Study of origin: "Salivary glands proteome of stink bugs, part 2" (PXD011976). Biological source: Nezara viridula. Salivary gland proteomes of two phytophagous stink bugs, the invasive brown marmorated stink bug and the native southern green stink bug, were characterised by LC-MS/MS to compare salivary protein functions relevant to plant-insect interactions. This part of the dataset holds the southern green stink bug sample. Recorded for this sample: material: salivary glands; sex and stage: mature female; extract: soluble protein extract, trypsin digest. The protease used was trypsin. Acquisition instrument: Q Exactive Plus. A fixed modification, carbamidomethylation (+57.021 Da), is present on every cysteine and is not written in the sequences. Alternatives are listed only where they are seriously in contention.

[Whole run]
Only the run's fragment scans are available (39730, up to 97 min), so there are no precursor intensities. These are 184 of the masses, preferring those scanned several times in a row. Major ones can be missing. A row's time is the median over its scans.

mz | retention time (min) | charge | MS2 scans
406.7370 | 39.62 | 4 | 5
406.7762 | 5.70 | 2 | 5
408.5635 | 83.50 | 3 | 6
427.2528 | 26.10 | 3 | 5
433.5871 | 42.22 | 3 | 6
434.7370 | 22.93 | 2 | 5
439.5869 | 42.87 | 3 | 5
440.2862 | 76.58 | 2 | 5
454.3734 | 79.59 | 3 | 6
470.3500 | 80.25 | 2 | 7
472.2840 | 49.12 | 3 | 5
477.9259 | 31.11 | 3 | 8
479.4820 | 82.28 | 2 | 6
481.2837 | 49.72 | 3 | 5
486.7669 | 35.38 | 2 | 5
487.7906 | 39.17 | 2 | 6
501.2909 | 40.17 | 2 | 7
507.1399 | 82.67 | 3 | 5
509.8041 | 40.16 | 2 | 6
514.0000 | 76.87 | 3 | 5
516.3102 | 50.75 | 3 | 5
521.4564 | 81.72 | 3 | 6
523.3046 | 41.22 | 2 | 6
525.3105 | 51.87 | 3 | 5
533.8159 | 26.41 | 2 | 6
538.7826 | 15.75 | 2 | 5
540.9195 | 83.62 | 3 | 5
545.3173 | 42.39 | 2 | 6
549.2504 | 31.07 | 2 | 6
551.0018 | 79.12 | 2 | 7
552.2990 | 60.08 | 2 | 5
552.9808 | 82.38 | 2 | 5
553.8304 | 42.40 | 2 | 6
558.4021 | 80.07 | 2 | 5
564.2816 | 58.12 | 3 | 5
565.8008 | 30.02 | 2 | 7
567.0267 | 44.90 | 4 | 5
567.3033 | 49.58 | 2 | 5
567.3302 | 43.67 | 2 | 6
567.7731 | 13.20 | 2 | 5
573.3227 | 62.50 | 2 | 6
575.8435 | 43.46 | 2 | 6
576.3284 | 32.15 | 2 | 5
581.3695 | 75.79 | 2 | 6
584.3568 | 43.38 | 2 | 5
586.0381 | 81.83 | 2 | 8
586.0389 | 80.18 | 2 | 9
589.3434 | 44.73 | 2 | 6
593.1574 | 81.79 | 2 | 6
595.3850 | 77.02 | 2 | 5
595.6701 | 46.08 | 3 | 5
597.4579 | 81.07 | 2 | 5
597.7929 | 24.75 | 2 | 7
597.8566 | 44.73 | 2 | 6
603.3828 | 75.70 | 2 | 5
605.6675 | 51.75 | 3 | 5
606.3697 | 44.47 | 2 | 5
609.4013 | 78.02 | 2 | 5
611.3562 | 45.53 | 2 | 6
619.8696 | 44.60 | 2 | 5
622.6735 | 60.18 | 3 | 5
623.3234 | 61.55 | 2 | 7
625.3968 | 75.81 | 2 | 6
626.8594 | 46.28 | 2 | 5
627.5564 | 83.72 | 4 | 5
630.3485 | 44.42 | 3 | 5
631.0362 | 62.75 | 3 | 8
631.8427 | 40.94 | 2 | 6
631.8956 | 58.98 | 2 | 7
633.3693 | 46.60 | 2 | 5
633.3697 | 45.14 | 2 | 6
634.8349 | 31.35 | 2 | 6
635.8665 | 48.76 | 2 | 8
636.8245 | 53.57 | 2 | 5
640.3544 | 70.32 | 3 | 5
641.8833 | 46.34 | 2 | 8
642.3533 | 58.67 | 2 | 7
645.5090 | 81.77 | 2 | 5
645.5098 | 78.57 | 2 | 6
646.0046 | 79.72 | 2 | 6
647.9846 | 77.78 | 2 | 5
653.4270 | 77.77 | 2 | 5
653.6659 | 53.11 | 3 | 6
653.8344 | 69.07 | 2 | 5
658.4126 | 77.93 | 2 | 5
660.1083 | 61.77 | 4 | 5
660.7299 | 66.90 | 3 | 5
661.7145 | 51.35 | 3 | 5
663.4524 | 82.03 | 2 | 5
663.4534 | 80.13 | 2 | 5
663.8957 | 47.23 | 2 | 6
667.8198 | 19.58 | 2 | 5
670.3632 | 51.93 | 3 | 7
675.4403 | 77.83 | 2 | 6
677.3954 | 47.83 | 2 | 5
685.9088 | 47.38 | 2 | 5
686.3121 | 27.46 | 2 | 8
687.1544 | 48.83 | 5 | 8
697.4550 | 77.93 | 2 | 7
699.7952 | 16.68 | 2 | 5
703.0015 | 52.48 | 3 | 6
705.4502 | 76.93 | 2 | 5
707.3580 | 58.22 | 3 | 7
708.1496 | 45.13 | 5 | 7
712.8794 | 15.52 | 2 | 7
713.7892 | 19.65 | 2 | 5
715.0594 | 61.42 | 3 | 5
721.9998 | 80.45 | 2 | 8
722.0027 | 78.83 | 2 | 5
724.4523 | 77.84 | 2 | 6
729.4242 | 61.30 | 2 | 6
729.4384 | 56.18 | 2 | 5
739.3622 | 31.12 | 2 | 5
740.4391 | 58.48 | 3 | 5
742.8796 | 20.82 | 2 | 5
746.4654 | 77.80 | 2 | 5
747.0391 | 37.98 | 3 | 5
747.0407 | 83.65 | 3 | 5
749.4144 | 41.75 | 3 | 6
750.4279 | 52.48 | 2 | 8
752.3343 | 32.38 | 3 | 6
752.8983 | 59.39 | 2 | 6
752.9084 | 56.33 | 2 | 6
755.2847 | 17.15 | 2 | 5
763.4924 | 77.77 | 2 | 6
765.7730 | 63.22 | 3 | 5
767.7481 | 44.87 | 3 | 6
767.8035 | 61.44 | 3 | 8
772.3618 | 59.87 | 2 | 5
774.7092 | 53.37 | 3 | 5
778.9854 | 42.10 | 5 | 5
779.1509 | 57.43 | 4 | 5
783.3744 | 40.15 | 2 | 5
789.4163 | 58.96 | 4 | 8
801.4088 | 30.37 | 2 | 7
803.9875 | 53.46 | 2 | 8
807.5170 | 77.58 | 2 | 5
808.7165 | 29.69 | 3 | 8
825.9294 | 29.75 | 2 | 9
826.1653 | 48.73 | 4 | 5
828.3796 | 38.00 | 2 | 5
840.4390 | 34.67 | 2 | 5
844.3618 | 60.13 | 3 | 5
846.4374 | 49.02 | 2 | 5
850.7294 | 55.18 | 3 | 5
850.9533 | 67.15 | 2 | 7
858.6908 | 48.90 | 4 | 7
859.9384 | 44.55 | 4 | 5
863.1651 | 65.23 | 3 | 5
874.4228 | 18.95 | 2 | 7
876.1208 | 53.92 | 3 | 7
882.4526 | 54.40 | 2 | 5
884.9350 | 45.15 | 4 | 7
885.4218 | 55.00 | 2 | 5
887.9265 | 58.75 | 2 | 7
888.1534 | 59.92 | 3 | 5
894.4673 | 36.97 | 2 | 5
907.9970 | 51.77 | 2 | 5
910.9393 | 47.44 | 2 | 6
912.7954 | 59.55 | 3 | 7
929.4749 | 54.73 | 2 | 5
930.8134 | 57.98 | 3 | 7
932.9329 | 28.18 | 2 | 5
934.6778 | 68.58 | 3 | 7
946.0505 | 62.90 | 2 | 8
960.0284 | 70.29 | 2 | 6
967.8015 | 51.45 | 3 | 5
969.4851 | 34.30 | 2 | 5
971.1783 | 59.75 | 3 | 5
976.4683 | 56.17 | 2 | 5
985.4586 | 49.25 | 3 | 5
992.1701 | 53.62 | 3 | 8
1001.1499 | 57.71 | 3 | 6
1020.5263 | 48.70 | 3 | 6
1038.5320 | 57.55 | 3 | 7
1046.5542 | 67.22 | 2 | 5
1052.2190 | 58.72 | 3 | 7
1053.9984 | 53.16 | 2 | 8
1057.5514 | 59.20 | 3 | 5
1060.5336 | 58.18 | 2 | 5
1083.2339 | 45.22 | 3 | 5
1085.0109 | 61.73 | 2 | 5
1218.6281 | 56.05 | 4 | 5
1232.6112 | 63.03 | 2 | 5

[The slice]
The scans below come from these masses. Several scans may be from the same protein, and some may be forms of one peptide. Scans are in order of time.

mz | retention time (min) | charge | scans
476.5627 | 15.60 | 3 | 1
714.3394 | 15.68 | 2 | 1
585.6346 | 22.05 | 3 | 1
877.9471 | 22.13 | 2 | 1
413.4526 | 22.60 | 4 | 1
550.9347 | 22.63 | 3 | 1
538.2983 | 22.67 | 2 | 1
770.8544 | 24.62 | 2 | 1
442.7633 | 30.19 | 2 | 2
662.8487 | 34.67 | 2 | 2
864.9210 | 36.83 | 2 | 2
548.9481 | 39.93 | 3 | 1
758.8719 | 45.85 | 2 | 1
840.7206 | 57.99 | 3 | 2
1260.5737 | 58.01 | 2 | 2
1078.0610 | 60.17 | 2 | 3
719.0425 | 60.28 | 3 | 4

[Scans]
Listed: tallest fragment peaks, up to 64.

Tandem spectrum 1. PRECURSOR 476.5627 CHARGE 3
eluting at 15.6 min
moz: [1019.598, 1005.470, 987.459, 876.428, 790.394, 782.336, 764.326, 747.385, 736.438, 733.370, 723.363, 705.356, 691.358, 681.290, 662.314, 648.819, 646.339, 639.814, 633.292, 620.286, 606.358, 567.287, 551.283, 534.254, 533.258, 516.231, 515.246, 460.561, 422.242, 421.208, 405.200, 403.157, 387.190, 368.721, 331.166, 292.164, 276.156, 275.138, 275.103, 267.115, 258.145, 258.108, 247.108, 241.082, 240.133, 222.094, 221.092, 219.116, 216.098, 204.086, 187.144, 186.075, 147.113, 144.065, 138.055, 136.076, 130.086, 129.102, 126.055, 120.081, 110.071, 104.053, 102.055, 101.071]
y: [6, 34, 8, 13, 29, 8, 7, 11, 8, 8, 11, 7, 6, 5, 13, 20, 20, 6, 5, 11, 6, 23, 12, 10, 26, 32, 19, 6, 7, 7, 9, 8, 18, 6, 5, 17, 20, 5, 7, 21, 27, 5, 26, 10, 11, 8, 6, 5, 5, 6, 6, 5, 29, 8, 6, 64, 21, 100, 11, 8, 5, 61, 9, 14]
Labelled peaks: Imm-Q 101.071 | Imm-E 102.055 | Imm-M 104.053 | y1-H2O+ 129.102 | y1-NH3+ 130.086 | Imm-Y 136.076 | y1+ 147.113 | int. QE 258.108 | y2-H2O+ 258.145 | a2+ 267.115 | y2+ 276.156 | int. YK 292.164 | y3-H2O+ 387.190 | y3+ 405.200 | int. YKE 421.208 | y4-H2O+ 515.246 | y4-NH3+ 516.231 | y4+ 533.258 | y9++ 567.287 | y10-H2O++ 639.814 | y5+ 646.339 | y10++ 648.819 | b5+ 681.290 | y6+ 747.385 | b6-H2O+ 764.326 | b6+ 782.336 | y7+ 876.428 | y8-H2O+ 987.459 | y8+ 1005.470
Best match: MYKEETLQEEK
Conf.: near certain, 99%
Source protein: Aminopeptidase (NEZAVI_LOCUS7688, A0A9P0MPH8)

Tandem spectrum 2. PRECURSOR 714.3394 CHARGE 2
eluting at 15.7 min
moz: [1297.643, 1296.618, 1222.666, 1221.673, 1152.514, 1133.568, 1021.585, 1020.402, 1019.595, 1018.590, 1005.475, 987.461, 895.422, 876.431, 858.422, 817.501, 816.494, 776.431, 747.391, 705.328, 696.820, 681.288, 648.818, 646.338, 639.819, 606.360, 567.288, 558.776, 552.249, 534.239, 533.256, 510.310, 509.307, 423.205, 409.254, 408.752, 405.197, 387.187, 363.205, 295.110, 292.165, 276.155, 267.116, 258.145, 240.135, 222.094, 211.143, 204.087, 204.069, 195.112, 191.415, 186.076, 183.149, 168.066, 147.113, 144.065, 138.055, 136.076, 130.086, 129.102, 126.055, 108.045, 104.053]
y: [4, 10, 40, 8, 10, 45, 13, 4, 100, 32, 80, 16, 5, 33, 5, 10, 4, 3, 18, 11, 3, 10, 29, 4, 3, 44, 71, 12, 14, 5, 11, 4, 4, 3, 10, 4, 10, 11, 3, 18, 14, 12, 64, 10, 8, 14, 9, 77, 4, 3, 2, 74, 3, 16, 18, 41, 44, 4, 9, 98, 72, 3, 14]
The same neutral mass as scan 1, in a different charge state and at about the same time. Shared peaks include scan 1's y3+, y4+, y5+, y6+, y7+, y8+, y9++ and y10++.
Labelled peaks: Imm-M 104.053 | y1-H2O+ 129.102 | y1-NH3+ 130.086 | Imm-Y 136.076 | y1+ 147.113 | y2-H2O+ 258.145 | a2+ 267.116 | y2+ 276.155 | int. YK 292.165 | b2+ 295.110 | y3-H2O+ 387.187 | y3+ 405.197 | b3+ 423.205 | y4+ 533.256 | b4-H2O+ 534.239 | b4+ 552.249 | y9-NH3++ 558.776 | y9++ 567.288 | y10-H2O++ 639.819 | y5+ 646.338 | y10++ 648.818 | b5+ 681.288 | p-H2O++ 705.328 | y6+ 747.391 | y7-H2O+ 858.422 | y7+ 876.431 | b7+ 895.422 | y8-H2O+ 987.461 | y8+ 1005.475 | y9+ 1133.568 | b9+ 1152.514 | y10+ 1296.618
Best match: MYKEETLQEEK
Conf.: near certain, 99%
Source protein: Aminopeptidase (NEZAVI_LOCUS7688, A0A9P0MPH8)

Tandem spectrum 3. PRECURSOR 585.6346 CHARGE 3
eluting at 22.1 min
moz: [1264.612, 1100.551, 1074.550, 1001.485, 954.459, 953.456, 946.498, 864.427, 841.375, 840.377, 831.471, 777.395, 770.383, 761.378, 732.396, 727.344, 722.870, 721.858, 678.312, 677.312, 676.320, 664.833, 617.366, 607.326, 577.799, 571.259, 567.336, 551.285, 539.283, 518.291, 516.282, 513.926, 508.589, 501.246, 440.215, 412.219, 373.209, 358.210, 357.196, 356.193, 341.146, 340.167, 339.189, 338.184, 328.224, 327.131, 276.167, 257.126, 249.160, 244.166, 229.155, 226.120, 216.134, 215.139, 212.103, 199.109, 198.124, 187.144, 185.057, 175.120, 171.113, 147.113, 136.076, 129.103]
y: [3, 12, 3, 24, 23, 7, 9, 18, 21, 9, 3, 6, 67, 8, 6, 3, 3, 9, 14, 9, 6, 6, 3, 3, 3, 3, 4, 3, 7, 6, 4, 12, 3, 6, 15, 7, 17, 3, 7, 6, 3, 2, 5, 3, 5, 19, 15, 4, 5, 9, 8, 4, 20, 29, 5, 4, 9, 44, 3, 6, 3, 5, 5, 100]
Labelled peaks: y1+ 175.120 | b2-H2O+ 198.124 | b2-NH3+ 199.109 | b2+ 216.134 | y2+ 276.167 | int. PND 327.131 | int. PNDI 440.215 | y8++ 501.246 | y13+++ 513.926 | y4+ 518.291 | int. PNDIV 539.283 | y10++ 607.326 | y5+ 617.366 | y11++ 664.833 | y12++ 721.858 | y13-H2O++ 761.378 | y13++ 770.383 | y6+ 777.395 | y7+ 864.427 | y8+ 1001.485 | y9+ 1100.551
Best match: SKPNDIVHSCVLETR
Conf.: near certain, 99%
Source protein: Aminopeptidase (NEZAVI_LOCUS7688, A0A9P0MPH8)

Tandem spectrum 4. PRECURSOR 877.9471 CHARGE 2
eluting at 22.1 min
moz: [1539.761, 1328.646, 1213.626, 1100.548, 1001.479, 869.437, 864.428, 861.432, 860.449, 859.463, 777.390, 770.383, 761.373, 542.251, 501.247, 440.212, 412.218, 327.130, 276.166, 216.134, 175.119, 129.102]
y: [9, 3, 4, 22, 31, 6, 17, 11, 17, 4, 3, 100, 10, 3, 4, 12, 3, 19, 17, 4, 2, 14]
The same neutral mass as scan 3, in a different charge state and at about the same time. Shared peaks include scan 3's y1+, y2+, y6+, y7+, y8+, y8++, y9+ and y13++.
Labelled peaks: y1+ 175.119 | b2+ 216.134 | y2+ 276.166 | int. PND 327.130 | int. PNDI 440.212 | y8++ 501.247 | b5+ 542.251 | y13-H2O++ 761.373 | y13++ 770.383 | y6+ 777.390 | y7+ 864.428 | p-NH3++ 869.437 | y8+ 1001.479 | y9+ 1100.548 | y10+ 1213.626 | y11+ 1328.646 | y13+ 1539.761
Best match: SKPNDIVHSCVLETR
Conf.: near certain, 99%
Source protein: Aminopeptidase (NEZAVI_LOCUS7688, A0A9P0MPH8)

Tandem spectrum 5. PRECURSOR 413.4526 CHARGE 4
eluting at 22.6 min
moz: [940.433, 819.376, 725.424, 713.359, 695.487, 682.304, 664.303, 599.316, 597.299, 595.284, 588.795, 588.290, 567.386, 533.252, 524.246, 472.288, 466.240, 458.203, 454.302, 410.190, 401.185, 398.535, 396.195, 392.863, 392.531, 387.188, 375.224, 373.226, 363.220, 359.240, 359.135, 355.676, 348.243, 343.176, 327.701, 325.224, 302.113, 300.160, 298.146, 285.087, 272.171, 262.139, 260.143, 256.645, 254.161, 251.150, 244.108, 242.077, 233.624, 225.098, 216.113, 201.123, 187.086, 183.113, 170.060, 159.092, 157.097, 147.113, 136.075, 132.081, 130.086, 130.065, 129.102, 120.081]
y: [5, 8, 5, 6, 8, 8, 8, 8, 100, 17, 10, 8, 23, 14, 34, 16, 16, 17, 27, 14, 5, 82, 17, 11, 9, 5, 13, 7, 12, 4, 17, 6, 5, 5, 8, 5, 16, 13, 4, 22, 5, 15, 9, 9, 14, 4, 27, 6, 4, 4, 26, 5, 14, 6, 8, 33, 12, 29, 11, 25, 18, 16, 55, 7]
Labelled peaks: a2+ 129.102 | y1-NH3+ 130.086 | y1+ 147.113 | b2+ 157.097 | Imm-W 159.092 | int. GW-CO 216.113 | int. SH 225.098 | int. GW 244.108 | int. HL 251.150 | int. PR 254.161 | y4++ 256.645 | y2+ 262.139 | y5++ 300.160 | int. WD 302.113 | b3+ 343.176 | y6-H2O++ 355.676 | int. GWD 359.135 | y3+ 375.224 | b7-NH3++ 396.195 | y10+++ 398.535 | b4+ 458.203 | int. DPRP 466.240 | y10-H2O++ 588.290 | y10-H2O++ M+1 588.795 | int. PRPDE 595.284 | y10++ 597.299 | y5+ 599.316 | y8+ 940.433
Best match: VGWDPRPDESHLDK
Conf.: near certain, 99%
Source protein: Aminopeptidase (NEZAVI_LOCUS7688, A0A9P0MPH8)

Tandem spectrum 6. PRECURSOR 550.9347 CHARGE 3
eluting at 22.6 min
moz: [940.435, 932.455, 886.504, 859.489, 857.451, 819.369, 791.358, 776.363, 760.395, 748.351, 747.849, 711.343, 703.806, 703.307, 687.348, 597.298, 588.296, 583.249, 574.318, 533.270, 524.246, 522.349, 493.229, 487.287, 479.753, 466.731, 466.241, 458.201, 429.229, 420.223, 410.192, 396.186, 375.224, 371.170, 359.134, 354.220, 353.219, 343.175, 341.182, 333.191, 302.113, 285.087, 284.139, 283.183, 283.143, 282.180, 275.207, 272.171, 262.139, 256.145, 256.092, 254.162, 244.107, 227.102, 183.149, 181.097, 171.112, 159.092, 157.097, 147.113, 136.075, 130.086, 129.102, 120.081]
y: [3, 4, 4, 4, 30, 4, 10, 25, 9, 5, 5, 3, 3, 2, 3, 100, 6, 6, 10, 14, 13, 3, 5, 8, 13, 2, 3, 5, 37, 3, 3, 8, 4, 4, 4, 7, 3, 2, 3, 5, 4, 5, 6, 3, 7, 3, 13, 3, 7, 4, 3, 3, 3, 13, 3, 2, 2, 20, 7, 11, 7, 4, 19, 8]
The same neutral mass as scan 5, at another charge and at about the same time. Recurring here: scan 5's b2+, b3+, b4+, y1+, y2+, y3+, y8+ and y10++.
Labelled peaks: a2+ 129.102 | y1-NH3+ 130.086 | y1+ 147.113 | b2+ 157.097 | Imm-W 159.092 | int. GW 244.107 | int. PR 254.162 | y2+ 262.139 | int. WD 302.113 | b3+ 343.175 | int. GWD 359.134 | y3+ 375.224 | b4+ 458.201 | int. DPRP 466.241 | y10-H2O++ 588.296 | y10++ 597.298 | y12++ 747.849 | y12++ M+1 748.351 | y13++ 776.363 | y8+ 940.435
Best match: VGWDPRPDESHLDK
Conf.: near certain, 99%
Source protein: Aminopeptidase (NEZAVI_LOCUS7688, A0A9P0MPH8)

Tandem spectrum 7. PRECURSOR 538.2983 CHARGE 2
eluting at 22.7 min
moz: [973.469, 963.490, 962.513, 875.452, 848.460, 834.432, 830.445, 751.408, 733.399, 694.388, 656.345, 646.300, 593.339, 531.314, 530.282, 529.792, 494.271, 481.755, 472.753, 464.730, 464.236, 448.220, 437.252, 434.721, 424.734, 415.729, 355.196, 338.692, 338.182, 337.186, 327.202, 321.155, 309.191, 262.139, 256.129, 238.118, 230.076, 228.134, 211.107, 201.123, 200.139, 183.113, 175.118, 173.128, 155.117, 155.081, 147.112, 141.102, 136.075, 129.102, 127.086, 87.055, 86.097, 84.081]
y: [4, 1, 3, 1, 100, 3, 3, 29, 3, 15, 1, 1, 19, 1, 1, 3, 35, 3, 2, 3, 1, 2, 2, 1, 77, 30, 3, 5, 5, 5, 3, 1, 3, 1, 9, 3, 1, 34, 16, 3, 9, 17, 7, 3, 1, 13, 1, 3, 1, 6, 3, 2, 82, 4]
Labelled peaks: Imm-L/I 86.097 | Imm-N 87.055 | int. PG-CO 127.086 | Imm-Y 136.075 | int. PG 155.081 | int. TV-CO 173.128 | y1+ 175.118 | int. TV-H2O 183.113 | a2+ 200.139 | int. TV 201.123 | b2-NH3+ 211.107 | b2+ 228.134 | int. PGT-H2O 238.118 | int. PGT 256.129 | y2-NH3+ 321.155 | y2+ 338.182 | y6-H2O++ 338.692 | int. PGTV 355.196 | y8-H2O++ 415.729 | y8++ 424.734 | y3+ 437.252 | y9-H2O++ 472.753 | y9++ 481.755 | y4+ 494.271 | y5+ 593.339 | y6+ 694.388 | y7-H2O+ 733.399 | y7+ 751.408 | y8-H2O+ 830.445 | y8+ 848.460
Best match: INPGTVGVYR
Conf.: near certain, 99%
Source protein: Aminopeptidase (NEZAVI_LOCUS7688, A0A9P0MPH8)

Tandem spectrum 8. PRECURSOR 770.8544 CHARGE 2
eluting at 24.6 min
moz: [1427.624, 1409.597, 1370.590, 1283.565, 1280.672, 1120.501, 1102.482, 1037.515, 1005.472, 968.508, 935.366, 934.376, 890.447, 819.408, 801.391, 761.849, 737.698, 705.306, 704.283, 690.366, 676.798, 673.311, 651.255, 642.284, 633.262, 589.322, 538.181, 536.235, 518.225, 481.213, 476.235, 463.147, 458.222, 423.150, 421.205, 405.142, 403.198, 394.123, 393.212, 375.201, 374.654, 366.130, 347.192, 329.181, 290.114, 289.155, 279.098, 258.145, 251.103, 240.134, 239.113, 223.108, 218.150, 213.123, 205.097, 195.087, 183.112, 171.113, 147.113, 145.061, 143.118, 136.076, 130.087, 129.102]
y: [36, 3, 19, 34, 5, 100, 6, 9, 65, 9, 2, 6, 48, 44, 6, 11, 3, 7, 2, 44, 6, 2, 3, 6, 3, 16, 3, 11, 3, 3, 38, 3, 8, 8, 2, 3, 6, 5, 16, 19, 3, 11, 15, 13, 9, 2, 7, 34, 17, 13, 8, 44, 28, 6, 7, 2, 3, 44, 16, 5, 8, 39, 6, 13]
Labelled peaks: y1-H2O+ 129.102 | y1-NH3+ 130.087 | Imm-Y 136.076 | a2+ 143.118 | int. GS 145.061 | y1+ 147.113 | b2+ 171.113 | y2+ 218.150 | int. SY-CO 223.108 | b3-H2O+ 240.134 | int. SY 251.103 | b3+ 258.145 | int. YD 279.098 | y3-H2O+ 329.181 | y3+ 347.192 | int. SYD 366.130 | a4+ 393.212 | int. YDD 394.123 | b4-H2O+ 403.198 | b4+ 421.205 | int. GSYD 423.150 | y4-H2O+ 458.222 | y4+ 476.235 | b5-H2O+ 518.225 | b5+ 536.235 | y5+ 589.322 | y11++ 642.284 | y12-H2O++ 676.798 | y6+ 690.366 | b7-H2O+ 704.283 | y13-H2O++ 705.306 | p-H2O++ 761.849 | y7-H2O+ 801.391 | y7+ 819.408 | y8+ 890.447 | b9-H2O+ 934.376 | y9+ 1005.472 | y10-H2O+ 1102.482 | y10+ 1120.501 | y11+ 1283.565 | y12+ 1370.590 | y13-H2O+ 1409.597 | y13+ 1427.624
Best match: LGSYDDAETIEEAK
Conf.: near certain, 99%
Source protein: Aminopeptidase (NEZAVI_LOCUS7688, A0A9P0MPH8)

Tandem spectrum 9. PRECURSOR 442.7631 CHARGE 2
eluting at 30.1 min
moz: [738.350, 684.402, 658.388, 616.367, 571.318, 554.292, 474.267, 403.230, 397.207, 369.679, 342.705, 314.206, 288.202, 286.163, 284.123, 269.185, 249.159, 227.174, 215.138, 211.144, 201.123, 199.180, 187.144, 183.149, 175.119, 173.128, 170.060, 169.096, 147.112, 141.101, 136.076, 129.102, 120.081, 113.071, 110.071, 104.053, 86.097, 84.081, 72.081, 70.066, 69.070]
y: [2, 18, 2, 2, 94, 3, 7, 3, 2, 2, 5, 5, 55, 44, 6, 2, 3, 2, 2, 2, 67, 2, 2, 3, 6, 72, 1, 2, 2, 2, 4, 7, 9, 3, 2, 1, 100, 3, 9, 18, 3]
Labelled peaks: Imm-P 70.066 | Imm-L/I 86.097 | int. PA-CO 141.101 | int. PA 169.096 | a2+ 173.128 | y1+ 175.119 | int. IP-CO 183.149 | int. II-CO 199.180 | b2+ 201.123 | int. IP 211.144 | int. II 227.174 | int. PAD 284.123 | y5++ 286.163 | y2+ 288.202 | b3+ 314.206 | y6++ 342.705 | int. IPAD 397.207 | y3+ 403.230 | y4+ 474.267 | y5-NH3+ 554.292 | y5+ 571.318 | y6+ 684.402
Best match: SIIPADLR
Conf.: near certain, 99%
Source protein: Aminopeptidase (NEZAVI_LOCUS7688, A0A9P0MPH8)

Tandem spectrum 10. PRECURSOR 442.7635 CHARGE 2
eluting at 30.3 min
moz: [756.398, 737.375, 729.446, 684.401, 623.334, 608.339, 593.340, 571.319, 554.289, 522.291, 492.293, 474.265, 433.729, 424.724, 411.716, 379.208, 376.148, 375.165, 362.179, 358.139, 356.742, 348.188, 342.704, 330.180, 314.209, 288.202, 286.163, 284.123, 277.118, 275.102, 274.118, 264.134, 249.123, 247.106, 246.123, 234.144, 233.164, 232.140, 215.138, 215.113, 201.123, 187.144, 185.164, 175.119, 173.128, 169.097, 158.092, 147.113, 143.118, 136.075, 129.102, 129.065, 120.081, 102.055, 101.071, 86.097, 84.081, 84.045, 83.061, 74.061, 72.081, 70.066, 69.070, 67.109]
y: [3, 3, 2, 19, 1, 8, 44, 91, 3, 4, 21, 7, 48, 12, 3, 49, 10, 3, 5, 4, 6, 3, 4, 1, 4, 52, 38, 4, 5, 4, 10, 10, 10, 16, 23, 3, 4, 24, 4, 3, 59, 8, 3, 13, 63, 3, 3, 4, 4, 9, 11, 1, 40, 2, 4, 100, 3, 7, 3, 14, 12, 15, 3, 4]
Same precursor as scan 9 and at about the same time. The peaks in common include scan 9's b3+, y1+, y2+, y4+, y5+, y5++, y6+ and y6++.
Labelled peaks: Imm-P 70.066 | Imm-L/I 86.097 | y1-NH3+ 158.092 | int. PA 169.097 | a2+ 173.128 | y1+ 175.119 | b2+ 201.123 | int. PAD 284.123 | y5++ 286.163 | y2+ 288.202 | b3+ 314.209 | y6++ 342.704 | y4+ 474.265 | y5-NH3+ 554.289 | y5+ 571.319 | y6+ 684.401
Best match: SIIPADLR
Conf.: near certain, 98%
Source protein: Aminopeptidase (NEZAVI_LOCUS7688, A0A9P0MPH8)
Apparently also in the isolation window: QYTLFGR [z=2] - y2+ 232.140 | y3+ 379.208 | y4+ 492.293 | y5+ 593.340 | y6+ 756.398

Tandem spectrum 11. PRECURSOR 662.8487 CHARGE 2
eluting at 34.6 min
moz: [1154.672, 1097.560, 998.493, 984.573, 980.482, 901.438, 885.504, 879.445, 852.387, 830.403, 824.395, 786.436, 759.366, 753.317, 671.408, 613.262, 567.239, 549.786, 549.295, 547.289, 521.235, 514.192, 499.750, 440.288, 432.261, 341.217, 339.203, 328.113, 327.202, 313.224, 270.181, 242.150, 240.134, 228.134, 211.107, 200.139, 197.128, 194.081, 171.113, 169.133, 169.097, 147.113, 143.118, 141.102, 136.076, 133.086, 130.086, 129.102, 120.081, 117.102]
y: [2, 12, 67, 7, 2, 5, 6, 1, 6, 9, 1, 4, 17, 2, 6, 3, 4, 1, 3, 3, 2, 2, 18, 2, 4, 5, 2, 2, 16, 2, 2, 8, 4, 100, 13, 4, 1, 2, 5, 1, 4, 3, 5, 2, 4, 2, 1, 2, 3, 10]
Labelled peaks: y1-H2O+ 129.102 | y1-NH3+ 130.086 | int. PA-CO 141.102 | y1+ 147.113 | int. PA 169.097 | int. VP-CO 169.133 | int. VP 197.128 | a2+ 200.139 | b2-NH3+ 211.107 | b2+ 228.134 | int. PAA 240.134 | b3+ 327.202 | int. PDD 328.113 | int. VPAA 339.203 | y3+ 432.261 | y9++ 499.750 | int. PDDW 514.192 | y4+ 547.289 | int. PAAPDD 567.239 | int. PDDWV 613.262 | y6+ 759.366 | y7+ 830.403 | y8+ 901.438 | y9-H2O+ 980.482 | y9+ 998.493 | y10+ 1097.560
Best match: VQVPAAPDDWVK
Conf.: near certain, 99%
Source protein: Aminopeptidase (NEZAVI_LOCUS7688, A0A9P0MPH8)

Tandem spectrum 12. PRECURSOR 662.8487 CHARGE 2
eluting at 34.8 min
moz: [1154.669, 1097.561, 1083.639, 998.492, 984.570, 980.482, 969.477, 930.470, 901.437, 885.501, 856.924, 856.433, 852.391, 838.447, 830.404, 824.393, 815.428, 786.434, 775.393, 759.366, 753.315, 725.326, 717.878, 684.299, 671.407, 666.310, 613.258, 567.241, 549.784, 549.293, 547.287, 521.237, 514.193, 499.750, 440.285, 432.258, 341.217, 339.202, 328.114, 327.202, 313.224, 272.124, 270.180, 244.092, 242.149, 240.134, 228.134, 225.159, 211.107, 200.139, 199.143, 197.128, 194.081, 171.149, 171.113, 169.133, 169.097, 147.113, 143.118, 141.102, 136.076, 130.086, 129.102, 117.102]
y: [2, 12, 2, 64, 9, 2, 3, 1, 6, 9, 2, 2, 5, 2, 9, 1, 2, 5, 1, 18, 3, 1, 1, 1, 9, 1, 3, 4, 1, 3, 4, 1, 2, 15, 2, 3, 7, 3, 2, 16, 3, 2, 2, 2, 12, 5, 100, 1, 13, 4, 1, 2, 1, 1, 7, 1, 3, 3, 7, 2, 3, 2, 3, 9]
The same precursor as scan 11 and at about the same time. The peaks in common include that scan's y3+, y4+, y6+, y7+, y8+, y9+, y9++ and y10+.
Labelled peaks: y1-H2O+ 129.102 | y1-NH3+ 130.086 | int. PA-CO 141.102 | y1+ 147.113 | int. PA 169.097 | int. VP-CO 169.133 | int. VP 197.128 | a2+ 200.139 | b2-NH3+ 211.107 | b2+ 228.134 | int. PAA 240.134 | b3+ 327.202 | int. PDD 328.114 | int. VPAA 339.202 | y3+ 432.258 | y9++ 499.750 | int. PDDW 514.193 | y4+ 547.287 | int. PAAPDD 567.241 | int. PDDWV 613.258 | y6+ 759.366 | y7+ 830.404 | y8+ 901.437 | y9-H2O+ 980.482 | y9+ 998.492 | y10+ 1097.561
Best match: VQVPAAPDDWVK
Conf.: near certain, 99%
Source protein: Aminopeptidase (NEZAVI_LOCUS7688, A0A9P0MPH8)

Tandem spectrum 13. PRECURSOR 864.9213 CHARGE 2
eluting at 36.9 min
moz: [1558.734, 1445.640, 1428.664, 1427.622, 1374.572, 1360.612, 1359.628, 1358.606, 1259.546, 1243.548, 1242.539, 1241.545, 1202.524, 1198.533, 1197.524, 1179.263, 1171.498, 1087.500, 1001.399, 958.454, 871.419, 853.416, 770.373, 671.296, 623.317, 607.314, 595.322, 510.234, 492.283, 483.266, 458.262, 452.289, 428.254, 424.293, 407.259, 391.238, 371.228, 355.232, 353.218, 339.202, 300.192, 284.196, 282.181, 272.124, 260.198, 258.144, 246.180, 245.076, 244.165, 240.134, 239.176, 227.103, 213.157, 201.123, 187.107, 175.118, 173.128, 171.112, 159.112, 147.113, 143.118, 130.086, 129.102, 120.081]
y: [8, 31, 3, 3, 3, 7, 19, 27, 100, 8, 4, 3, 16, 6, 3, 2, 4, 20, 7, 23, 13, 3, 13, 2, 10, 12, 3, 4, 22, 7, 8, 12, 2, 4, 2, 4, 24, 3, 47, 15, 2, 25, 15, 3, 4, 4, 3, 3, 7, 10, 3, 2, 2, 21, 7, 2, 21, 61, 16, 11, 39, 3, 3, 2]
Labelled peaks: y1-H2O+ 129.102 | y1-NH3+ 130.086 | a2+ 143.118 | y1+ 147.113 | int. SV-CO 159.112 | b2+ 171.112 | int. LS-CO 173.128 | int. SV 187.107 | int. LS 201.123 | int. DE 245.076 | y2+ 260.198 | int. VGD 272.124 | int. VLS-H2O 282.181 | b3+ 284.196 | int. VLS 300.192 | b4-H2O+ 353.218 | b4+ 371.228 | y3+ 391.238 | b5-H2O+ 452.289 | y4+ 492.283 | y5+ 607.314 | y12-NH3++ 671.296 | y6+ 770.373 | y7-H2O+ 853.416 | y7+ 871.419 | y8+ 958.454 | y9+ 1087.500 | y10+ 1202.524 | y11-H2O+ 1241.545 | y11+ 1259.546 | y12+ 1358.606 | y13-H2O+ 1427.622 | y13+ 1445.640 | y14+ 1558.734
Best match: AVLSVGDESTYDTMIK
Conf.: near certain, 99%
Source protein: Aminopeptidase (NEZAVI_LOCUS7688, A0A9P0MPH8)
Apparently also in the isolation window: LLQMAGIEDCYTSAR [z=2] - y1+ 175.118 | b3+ 355.232 | y8+ 1001.399 | y10+ 1171.498 | y11+ 1242.539

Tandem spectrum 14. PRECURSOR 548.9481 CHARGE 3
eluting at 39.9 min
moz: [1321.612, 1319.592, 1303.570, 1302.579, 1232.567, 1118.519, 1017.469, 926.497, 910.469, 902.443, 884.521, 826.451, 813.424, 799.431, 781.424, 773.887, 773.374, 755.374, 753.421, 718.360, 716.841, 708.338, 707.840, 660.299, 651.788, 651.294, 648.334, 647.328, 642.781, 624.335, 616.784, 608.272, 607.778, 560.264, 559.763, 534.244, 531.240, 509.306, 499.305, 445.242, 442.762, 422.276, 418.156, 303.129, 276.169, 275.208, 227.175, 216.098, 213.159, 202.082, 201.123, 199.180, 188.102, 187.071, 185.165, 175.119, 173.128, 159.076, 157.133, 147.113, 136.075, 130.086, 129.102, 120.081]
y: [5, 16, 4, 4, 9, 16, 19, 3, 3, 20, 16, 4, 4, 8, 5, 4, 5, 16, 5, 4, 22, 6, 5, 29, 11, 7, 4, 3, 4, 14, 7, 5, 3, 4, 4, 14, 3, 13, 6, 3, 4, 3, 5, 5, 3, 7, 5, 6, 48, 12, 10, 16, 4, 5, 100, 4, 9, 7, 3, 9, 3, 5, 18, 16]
Labelled peaks: Imm-F 120.081 | y1-H2O+ 129.102 | y1-NH3+ 130.086 | y1+ 147.113 | int. IS-CO 173.128 | a2+ 185.165 | int. NT-CO 188.102 | int. LI-CO 199.180 | int. IS 201.123 | int. SN 202.082 | b2+ 213.159 | int. NT 216.098 | int. LI 227.175 | y2+ 275.208 | int. FK 276.169 | int. SNT 303.129 | int. SNTD 418.156 | y3+ 422.276 | y4+ 509.306 | y9++ 559.763 | y9++ M+1 560.264 | y10-H2O++ 607.778 | y10-NH3++ 608.272 | y10++ 616.784 | y5+ 624.335 | y11-H2O++ 651.294 | y11-NH3++ 651.788 | y11++ 660.299 | y12-H2O++ 707.840 | y12-H2O++ M+1 708.338 | y12++ 716.841 | y6+ 755.374 | y7+ 902.443 | y8+ 1017.469 | y9+ 1118.519 | y10+ 1232.567 | y11+ 1319.592
Best match: VLISNTDFMDSFKK
Conf.: near certain, 99%
Source protein: Aminopeptidase (NEZAVI_LOCUS7688, A0A9P0MPH8)

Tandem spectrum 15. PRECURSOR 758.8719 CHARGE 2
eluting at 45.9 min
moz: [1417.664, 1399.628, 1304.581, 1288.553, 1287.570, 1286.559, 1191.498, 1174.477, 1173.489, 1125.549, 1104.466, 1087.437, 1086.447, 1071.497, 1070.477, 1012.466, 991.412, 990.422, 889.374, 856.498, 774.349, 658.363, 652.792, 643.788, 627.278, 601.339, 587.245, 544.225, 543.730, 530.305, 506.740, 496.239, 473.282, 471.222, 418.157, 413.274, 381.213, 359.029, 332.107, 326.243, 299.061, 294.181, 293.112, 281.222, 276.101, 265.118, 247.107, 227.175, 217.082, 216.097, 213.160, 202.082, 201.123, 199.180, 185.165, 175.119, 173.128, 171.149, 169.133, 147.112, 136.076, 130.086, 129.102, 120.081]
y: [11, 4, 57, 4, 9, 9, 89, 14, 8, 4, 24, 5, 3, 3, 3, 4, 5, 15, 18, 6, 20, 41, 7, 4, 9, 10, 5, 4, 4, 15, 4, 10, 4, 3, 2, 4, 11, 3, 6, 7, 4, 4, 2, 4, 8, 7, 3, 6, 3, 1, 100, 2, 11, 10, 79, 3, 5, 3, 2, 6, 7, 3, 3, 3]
Against scan 14, the neutral mass is about 128.09 Da lighter. The peaks in common include that scan's b2+ and y1+. Shifted by that mass: scan 14's y3+ to 294.181 (y2+ here), y4+ to 381.213 (y3+ here), y5+ to 496.239 (y4+ here), y6+ to 627.278 (y5+ here), y7+ to 774.349 (y6+ here).
Labelled peaks: Imm-F 120.081 | y1-H2O+ 129.102 | y1-NH3+ 130.086 | y1+ 147.112 | int. IS-CO 173.128 | a2+ 185.165 | int. LI-CO 199.180 | int. IS 201.123 | int. SN 202.082 | b2+ 213.160 | int. NT 216.097 | int. TD 217.082 | int. LI 227.175 | y2+ 294.181 | b3+ 326.243 | y3+ 381.213 | b4+ 413.274 | int. SNTD 418.157 | y4+ 496.239 | y9-H2O++ 543.730 | y9-NH3++ 544.225 | y10-H2O++ 587.245 | y5+ 627.278 | y11-H2O++ 643.788 | y11++ 652.792 | y6+ 774.349 | y7+ 889.374 | y8+ 990.422 | y9-H2O+ 1086.447 | y9-NH3+ 1087.437 | y9+ 1104.466 | y10-H2O+ 1173.489 | y10-NH3+ 1174.477 | y10+ 1191.498 | y11-H2O+ 1286.559 | y11-H2O+ M+1 1287.570 | y11+ 1304.581 | y12+ 1417.664
Best match: VLISNTDFMDSFK
Conf.: near certain, 99%
Source protein: Aminopeptidase (NEZAVI_LOCUS7688, A0A9P0MPH8)
Apparently also in the isolation window: EYPVIDHTYDALVVGAGGAGLR [z=3] - y1+ 175.119 | b2+ 293.112 | y5+ 473.282 | y6+ 530.305 | y7+ 601.339 | y8+ 658.363 | y10+ 856.498

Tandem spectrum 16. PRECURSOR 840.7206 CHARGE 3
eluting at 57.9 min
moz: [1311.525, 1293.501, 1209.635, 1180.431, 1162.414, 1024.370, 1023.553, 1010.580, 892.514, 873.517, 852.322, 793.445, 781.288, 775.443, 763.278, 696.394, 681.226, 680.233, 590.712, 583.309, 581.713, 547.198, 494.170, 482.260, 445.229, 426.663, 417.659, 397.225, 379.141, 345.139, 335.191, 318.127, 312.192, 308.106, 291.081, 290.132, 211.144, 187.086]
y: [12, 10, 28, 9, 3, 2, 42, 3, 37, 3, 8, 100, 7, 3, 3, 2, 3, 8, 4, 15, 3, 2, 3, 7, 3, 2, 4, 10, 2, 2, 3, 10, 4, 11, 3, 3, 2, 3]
Labelled peaks: int. PL 211.144 | int. WM-CO 290.132 | b2+ 308.106 | int. PLT 312.192 | int. WM 318.127 | y3+ 335.191 | int. DTAG 345.139 | b3+ 379.141 | y7++ 397.225 | y4+ 482.260 | b4+ 494.170 | b5-H2O+ 547.198 | y5+ 583.309 | b6+ 680.233 | y6+ 696.394 | b7-H2O+ 763.278 | y7-H2O+ 775.443 | b7+ 781.288 | y7+ 793.445 | b8+ 852.322 | y8+ 892.514 | y9+ 1023.553 | b10+ 1024.370 | b12-H2O+ 1180.431 | y10+ 1209.635 | b13-H2O+ 1293.501 | b13+ 1311.525
Best match: FCADADTAGDSSLWMVPLTFSTK
Conf.: near certain, 99%
Source protein: Aminopeptidase (NEZAVI_LOCUS7688, A0A9P0MPH8)

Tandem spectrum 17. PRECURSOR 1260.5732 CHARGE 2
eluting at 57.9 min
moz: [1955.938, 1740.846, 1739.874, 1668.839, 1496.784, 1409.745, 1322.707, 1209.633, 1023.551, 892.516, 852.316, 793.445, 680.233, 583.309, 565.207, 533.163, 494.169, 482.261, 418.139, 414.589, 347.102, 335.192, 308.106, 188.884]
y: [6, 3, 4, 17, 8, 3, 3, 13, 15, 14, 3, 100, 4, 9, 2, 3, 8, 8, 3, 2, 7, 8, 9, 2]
The same neutral mass as scan 16, at another charge and at about the same time. The peaks in common include that scan's b8+, y3+, y4+, y5+, y7+, y8+, y9+ and y10+.
Labelled peaks: b2+ 308.106 | y3+ 335.192 | int. CAD 347.102 | int. CADA 418.139 | y4+ 482.261 | b4+ 494.169 | b5+ 565.207 | y5+ 583.309 | b6+ 680.233 | y7+ 793.445 | b8+ 852.316 | y8+ 892.516 | y9+ 1023.551 | y10+ 1209.633 | y11+ 1322.707 | y12+ 1409.745 | y13+ 1496.784 | y15+ 1668.839 | y16+ 1739.874 | y18+ 1955.938
Best match: FCADADTAGDSSLWMVPLTFSTK
Conf.: near certain, 99%
Source protein: Aminopeptidase (NEZAVI_LOCUS7688, A0A9P0MPH8)

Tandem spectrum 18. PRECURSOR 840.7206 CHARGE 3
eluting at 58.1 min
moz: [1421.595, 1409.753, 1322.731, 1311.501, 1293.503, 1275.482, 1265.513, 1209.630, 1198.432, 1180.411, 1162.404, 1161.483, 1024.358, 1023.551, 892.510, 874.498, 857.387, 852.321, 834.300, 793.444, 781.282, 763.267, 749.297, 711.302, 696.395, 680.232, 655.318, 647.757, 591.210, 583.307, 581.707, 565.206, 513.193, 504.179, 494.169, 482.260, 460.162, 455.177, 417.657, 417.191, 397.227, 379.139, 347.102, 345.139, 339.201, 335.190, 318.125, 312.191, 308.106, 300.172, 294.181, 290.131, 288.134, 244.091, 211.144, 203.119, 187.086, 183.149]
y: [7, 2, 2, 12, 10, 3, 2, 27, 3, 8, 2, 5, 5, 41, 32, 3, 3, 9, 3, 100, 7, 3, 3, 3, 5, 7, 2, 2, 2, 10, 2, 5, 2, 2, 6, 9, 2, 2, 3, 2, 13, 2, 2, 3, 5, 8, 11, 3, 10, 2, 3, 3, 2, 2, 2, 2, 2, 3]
Same precursor as scan 16 and at about the same time. Shared peaks include scan 16's y4+, y5+, y6+, y7+, y7++, y8+, y9+ and y10+.
Labelled peaks: int. PL-CO 183.149 | int. PL 211.144 | int. AGD 244.091 | int. WM-CO 290.131 | int. PLT-H2O 294.181 | int. LW 300.172 | b2+ 308.106 | int. PLT 312.191 | int. WM 318.125 | y3+ 335.190 | int. DTAG 345.139 | int. CAD 347.102 | b3+ 379.139 | y7++ 397.227 | int. WMV 417.191 | y4+ 482.260 | b4+ 494.169 | b5+ 565.206 | y5+ 583.307 | b6+ 680.232 | y6+ 696.395 | b7-H2O+ 763.267 | b7+ 781.282 | y7+ 793.444 | b8-H2O+ 834.300 | b8+ 852.321 | y8-H2O+ 874.498 | y8+ 892.510 | y9+ 1023.551 | b10+ 1024.358 | b12-H2O+ 1180.411 | b12+ 1198.432 | y10+ 1209.630 | b13-H2O+ 1293.503 | b13+ 1311.501 | y11+ 1322.731 | y12+ 1409.753
Best match: FCADADTAGDSSLWMVPLTFSTK
Conf.: near certain, 99%
Source protein: Aminopeptidase (NEZAVI_LOCUS7688, A0A9P0MPH8)

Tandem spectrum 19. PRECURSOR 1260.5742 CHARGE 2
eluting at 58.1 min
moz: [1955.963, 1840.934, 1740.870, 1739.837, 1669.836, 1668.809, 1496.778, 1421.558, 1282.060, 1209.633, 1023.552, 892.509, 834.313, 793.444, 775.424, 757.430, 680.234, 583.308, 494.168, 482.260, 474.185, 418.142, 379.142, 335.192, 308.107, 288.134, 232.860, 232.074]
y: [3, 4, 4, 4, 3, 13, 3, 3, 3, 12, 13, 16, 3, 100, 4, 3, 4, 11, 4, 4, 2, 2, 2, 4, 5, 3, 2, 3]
The same precursor as scan 17 and at about the same time. Recurring here: that scan's y5+, y7+, y8+, y9+, y10+, y13+, y15+ and y18+.
Labelled peaks: int. CA 232.074 | b2+ 308.107 | y3+ 335.192 | b3+ 379.142 | int. CADA 418.142 | y4+ 482.260 | b4+ 494.168 | y5+ 583.308 | b6+ 680.234 | y7-H2O+ 775.424 | y7+ 793.444 | b8-H2O+ 834.313 | y8+ 892.509 | y9+ 1023.552 | y10+ 1209.633 | y13+ 1496.778 | y15+ 1668.809 | y17+ 1840.934 | y18+ 1955.963
Best match: FCADADTAGDSSLWMVPLTFSTK
Conf.: near certain, 99%
Source protein: Aminopeptidase (NEZAVI_LOCUS7688, A0A9P0MPH8)

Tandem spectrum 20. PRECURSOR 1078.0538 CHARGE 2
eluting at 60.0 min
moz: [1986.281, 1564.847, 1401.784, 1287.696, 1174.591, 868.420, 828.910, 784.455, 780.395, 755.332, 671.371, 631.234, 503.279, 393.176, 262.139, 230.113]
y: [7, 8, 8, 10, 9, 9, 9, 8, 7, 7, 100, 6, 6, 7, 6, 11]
Labelled peaks: b2+ 230.113 | y2+ 262.139 | b3+ 393.176 | y4+ 503.279 | y6+ 671.371 | b6+ 755.332 | y7+ 784.455 | b7+ 868.420 | y11+ 1287.696
Best match: TQYAQYLLDQFIPAIQDK
Conf.: near certain, 99%
Source protein: Aminopeptidase (NEZAVI_LOCUS7688, A0A9P0MPH8)

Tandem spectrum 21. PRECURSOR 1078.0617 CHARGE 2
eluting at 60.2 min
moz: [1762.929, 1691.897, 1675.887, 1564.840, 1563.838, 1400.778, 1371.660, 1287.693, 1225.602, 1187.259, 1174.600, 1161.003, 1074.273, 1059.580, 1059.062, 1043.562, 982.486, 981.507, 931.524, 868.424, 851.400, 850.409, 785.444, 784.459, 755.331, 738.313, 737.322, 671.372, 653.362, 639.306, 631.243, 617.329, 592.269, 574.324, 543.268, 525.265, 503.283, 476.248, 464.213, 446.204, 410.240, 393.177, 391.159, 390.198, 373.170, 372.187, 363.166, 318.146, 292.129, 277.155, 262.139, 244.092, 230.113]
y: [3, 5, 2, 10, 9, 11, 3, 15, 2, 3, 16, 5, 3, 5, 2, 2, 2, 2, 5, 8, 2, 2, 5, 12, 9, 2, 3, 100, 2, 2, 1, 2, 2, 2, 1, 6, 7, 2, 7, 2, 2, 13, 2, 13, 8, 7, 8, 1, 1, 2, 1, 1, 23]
Same precursor as scan 20 and at about the same time. Shared peaks include that scan's b3+, b6+, b7+, y2+, y4+, y6+, y7+ and y11+.
Labelled peaks: b2+ 230.113 | int. DQ 244.092 | y2+ 262.139 | int. YL 277.155 | int. QY 292.129 | int. QYA 363.166 | y3-H2O+ 372.187 | y3-NH3+ 373.170 | y3+ 390.198 | int. DQF 391.159 | b3+ 393.177 | int. PAIQ 410.240 | b4-H2O+ 446.204 | b4+ 464.213 | int. AQYL 476.248 | y4+ 503.283 | int. PAIQD 525.265 | y5+ 574.324 | b5+ 592.269 | y6-H2O+ 653.362 | y6+ 671.372 | b6-H2O+ 737.322 | b6-NH3+ 738.313 | b6+ 755.331 | y7+ 784.459 | b7-H2O+ 850.409 | b7-NH3+ 851.400 | b7+ 868.424 | y8+ 931.524 | b8+ 981.507 | y9+ 1059.580 | y10+ 1174.600 | y11+ 1287.693 | b11+ 1371.660 | y12+ 1400.778 | y13+ 1563.838 | y13+ M+1 1564.840 | y14+ 1691.897 | y15+ 1762.929
Best match: TQYAQYLLDQFIPAIQDK
Conf.: near certain, 99%
Source protein: Aminopeptidase (NEZAVI_LOCUS7688, A0A9P0MPH8)

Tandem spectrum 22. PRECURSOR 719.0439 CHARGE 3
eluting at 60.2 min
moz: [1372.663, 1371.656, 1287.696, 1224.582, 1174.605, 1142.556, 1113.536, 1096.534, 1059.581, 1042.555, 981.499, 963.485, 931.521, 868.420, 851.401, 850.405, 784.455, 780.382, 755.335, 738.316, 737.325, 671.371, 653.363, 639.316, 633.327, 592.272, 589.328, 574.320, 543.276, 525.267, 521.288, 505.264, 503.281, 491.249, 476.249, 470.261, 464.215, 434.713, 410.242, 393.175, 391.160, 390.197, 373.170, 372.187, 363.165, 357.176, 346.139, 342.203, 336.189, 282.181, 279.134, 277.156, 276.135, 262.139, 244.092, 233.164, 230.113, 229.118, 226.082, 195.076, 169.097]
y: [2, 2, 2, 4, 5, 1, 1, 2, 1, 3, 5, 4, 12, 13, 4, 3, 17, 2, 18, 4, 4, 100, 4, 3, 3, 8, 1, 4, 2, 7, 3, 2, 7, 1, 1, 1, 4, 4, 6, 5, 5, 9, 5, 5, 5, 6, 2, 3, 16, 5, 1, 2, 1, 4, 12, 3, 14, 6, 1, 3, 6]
Same neutral mass as scan 21, at another charge and at about the same time. The peaks in common include that scan's y4+, y5+, y6+, y7+, y8+, y9+, y10+ and y11+.
Labelled peaks: int. PA 169.097 | int. LD 229.118 | b2+ 230.113 | int. DQ 244.092 | y2+ 262.139 | int. QF 276.135 | int. YL 277.156 | int. IPA 282.181 | y6++ 336.189 | int. LLD 342.203 | int. LDQ 357.176 | int. QYA 363.165 | y3-H2O+ 372.187 | y3-NH3+ 373.170 | y3+ 390.197 | int. DQF 391.160 | b3+ 393.175 | int. PAIQ 410.242 | b4+ 464.215 | int. LLDQ 470.261 | int. AQYL 476.249 | y4+ 503.281 | int. YLLD 505.264 | y9-H2O++ 521.288 | int. PAIQD 525.267 | y5+ 574.320 | b5+ 592.272 | y6-H2O+ 653.363 | y6+ 671.371 | b6-H2O+ 737.325 | b6+ 755.335 | y7+ 784.455 | b7-H2O+ 850.405 | b7+ 868.420 | y8+ 931.521 | b8+ 981.499 | y9-NH3+ 1042.555 | y9+ 1059.581 | b9+ 1096.534 | y10+ 1174.605 | b10+ 1224.582 | y11+ 1287.696 | b11+ 1371.656 | b11+ M+1 1372.663
Best match: TQYAQYLLDQFIPAIQDK
Conf.: near certain, 99%
Source protein: Aminopeptidase (NEZAVI_LOCUS7688, A0A9P0MPH8)

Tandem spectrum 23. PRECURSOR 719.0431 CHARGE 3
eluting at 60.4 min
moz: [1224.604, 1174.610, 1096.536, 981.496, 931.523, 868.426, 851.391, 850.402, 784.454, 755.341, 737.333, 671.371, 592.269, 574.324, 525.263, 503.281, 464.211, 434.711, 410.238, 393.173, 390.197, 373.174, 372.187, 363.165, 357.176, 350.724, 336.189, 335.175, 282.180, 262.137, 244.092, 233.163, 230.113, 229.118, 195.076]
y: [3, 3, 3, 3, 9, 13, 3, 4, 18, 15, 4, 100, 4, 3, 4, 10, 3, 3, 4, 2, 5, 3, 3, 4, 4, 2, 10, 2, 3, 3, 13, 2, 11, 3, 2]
The same neutral mass as scan 21, at another charge and at about the same time. The peaks in common include that scan's y2+, y3+, y4+, y5+, y6+, y7+, y8+ and y10+.
Labelled peaks: int. LD 229.118 | b2+ 230.113 | int. DQ 244.092 | y2+ 262.137 | int. IPA 282.180 | y6++ 336.189 | int. LDQ 357.176 | int. QYA 363.165 | y3-H2O+ 372.187 | y3-NH3+ 373.174 | y3+ 390.197 | b3+ 393.173 | int. PAIQ 410.238 | b4+ 464.211 | y4+ 503.281 | int. PAIQD 525.263 | y5+ 574.324 | b5+ 592.269 | y6+ 671.371 | b6-H2O+ 737.333 | b6+ 755.341 | y7+ 784.454 | b7-H2O+ 850.402 | b7-NH3+ 851.391 | b7+ 868.426 | y8+ 931.523 | b8+ 981.496 | b9+ 1096.536 | y10+ 1174.610 | b10+ 1224.604
Best match: TQYAQYLLDQFIPAIQDK
Conf.: near certain, 99%
Source protein: Aminopeptidase (NEZAVI_LOCUS7688, A0A9P0MPH8)

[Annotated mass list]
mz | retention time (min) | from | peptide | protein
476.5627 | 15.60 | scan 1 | MYKEETLQEEK | Aminopeptidase (A0A9P0MPH8)
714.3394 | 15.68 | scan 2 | MYKEETLQEEK | Aminopeptidase (A0A9P0MPH8)
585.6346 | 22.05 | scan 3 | SKPNDIVHSCVLETR | Aminopeptidase (A0A9P0MPH8)
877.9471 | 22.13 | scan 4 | SKPNDIVHSCVLETR | Aminopeptidase (A0A9P0MPH8)
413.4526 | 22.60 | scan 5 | VGWDPRPDESHLDK | Aminopeptidase (A0A9P0MPH8)
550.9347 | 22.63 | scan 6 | VGWDPRPDESHLDK | Aminopeptidase (A0A9P0MPH8)
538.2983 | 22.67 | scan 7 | INPGTVGVYR | Aminopeptidase (A0A9P0MPH8)
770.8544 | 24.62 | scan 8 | LGSYDDAETIEEAK | Aminopeptidase (A0A9P0MPH8)
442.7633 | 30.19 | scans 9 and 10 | SIIPADLR | Aminopeptidase (A0A9P0MPH8)
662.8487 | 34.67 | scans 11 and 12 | VQVPAAPDDWVK | Aminopeptidase (A0A9P0MPH8)
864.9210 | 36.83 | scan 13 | AVLSVGDESTYDTMIK | Aminopeptidase (A0A9P0MPH8)
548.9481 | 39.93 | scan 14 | VLISNTDFMDSFKK | Aminopeptidase (A0A9P0MPH8)
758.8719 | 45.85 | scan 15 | VLISNTDFMDSFK | Aminopeptidase (A0A9P0MPH8)
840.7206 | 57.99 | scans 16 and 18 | FCADADTAGDSSLWMVPLTFSTK | Aminopeptidase (A0A9P0MPH8)
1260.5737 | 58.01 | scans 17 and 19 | FCADADTAGDSSLWMVPLTFSTK | Aminopeptidase (A0A9P0MPH8)
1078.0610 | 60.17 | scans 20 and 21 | TQYAQYLLDQFIPAIQDK | Aminopeptidase (A0A9P0MPH8)
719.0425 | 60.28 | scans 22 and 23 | TQYAQYLLDQFIPAIQDK | Aminopeptidase (A0A9P0MPH8)

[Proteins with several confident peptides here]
- Scans 1, 2, 3, 4, 5, 6, 7, 8, 9, 10, 11, 12, 13, 14, 15, 16, 17, 18, 19, 20, 21, 22 and 23: 12 peptides of Aminopeptidase (NEZAVI_LOCUS7688, A0A9P0MPH8). These scans cover residues 567-604, 608-647, 703-716, 729-742, 752-765, 776-783 and 789-815 of its 951 residues.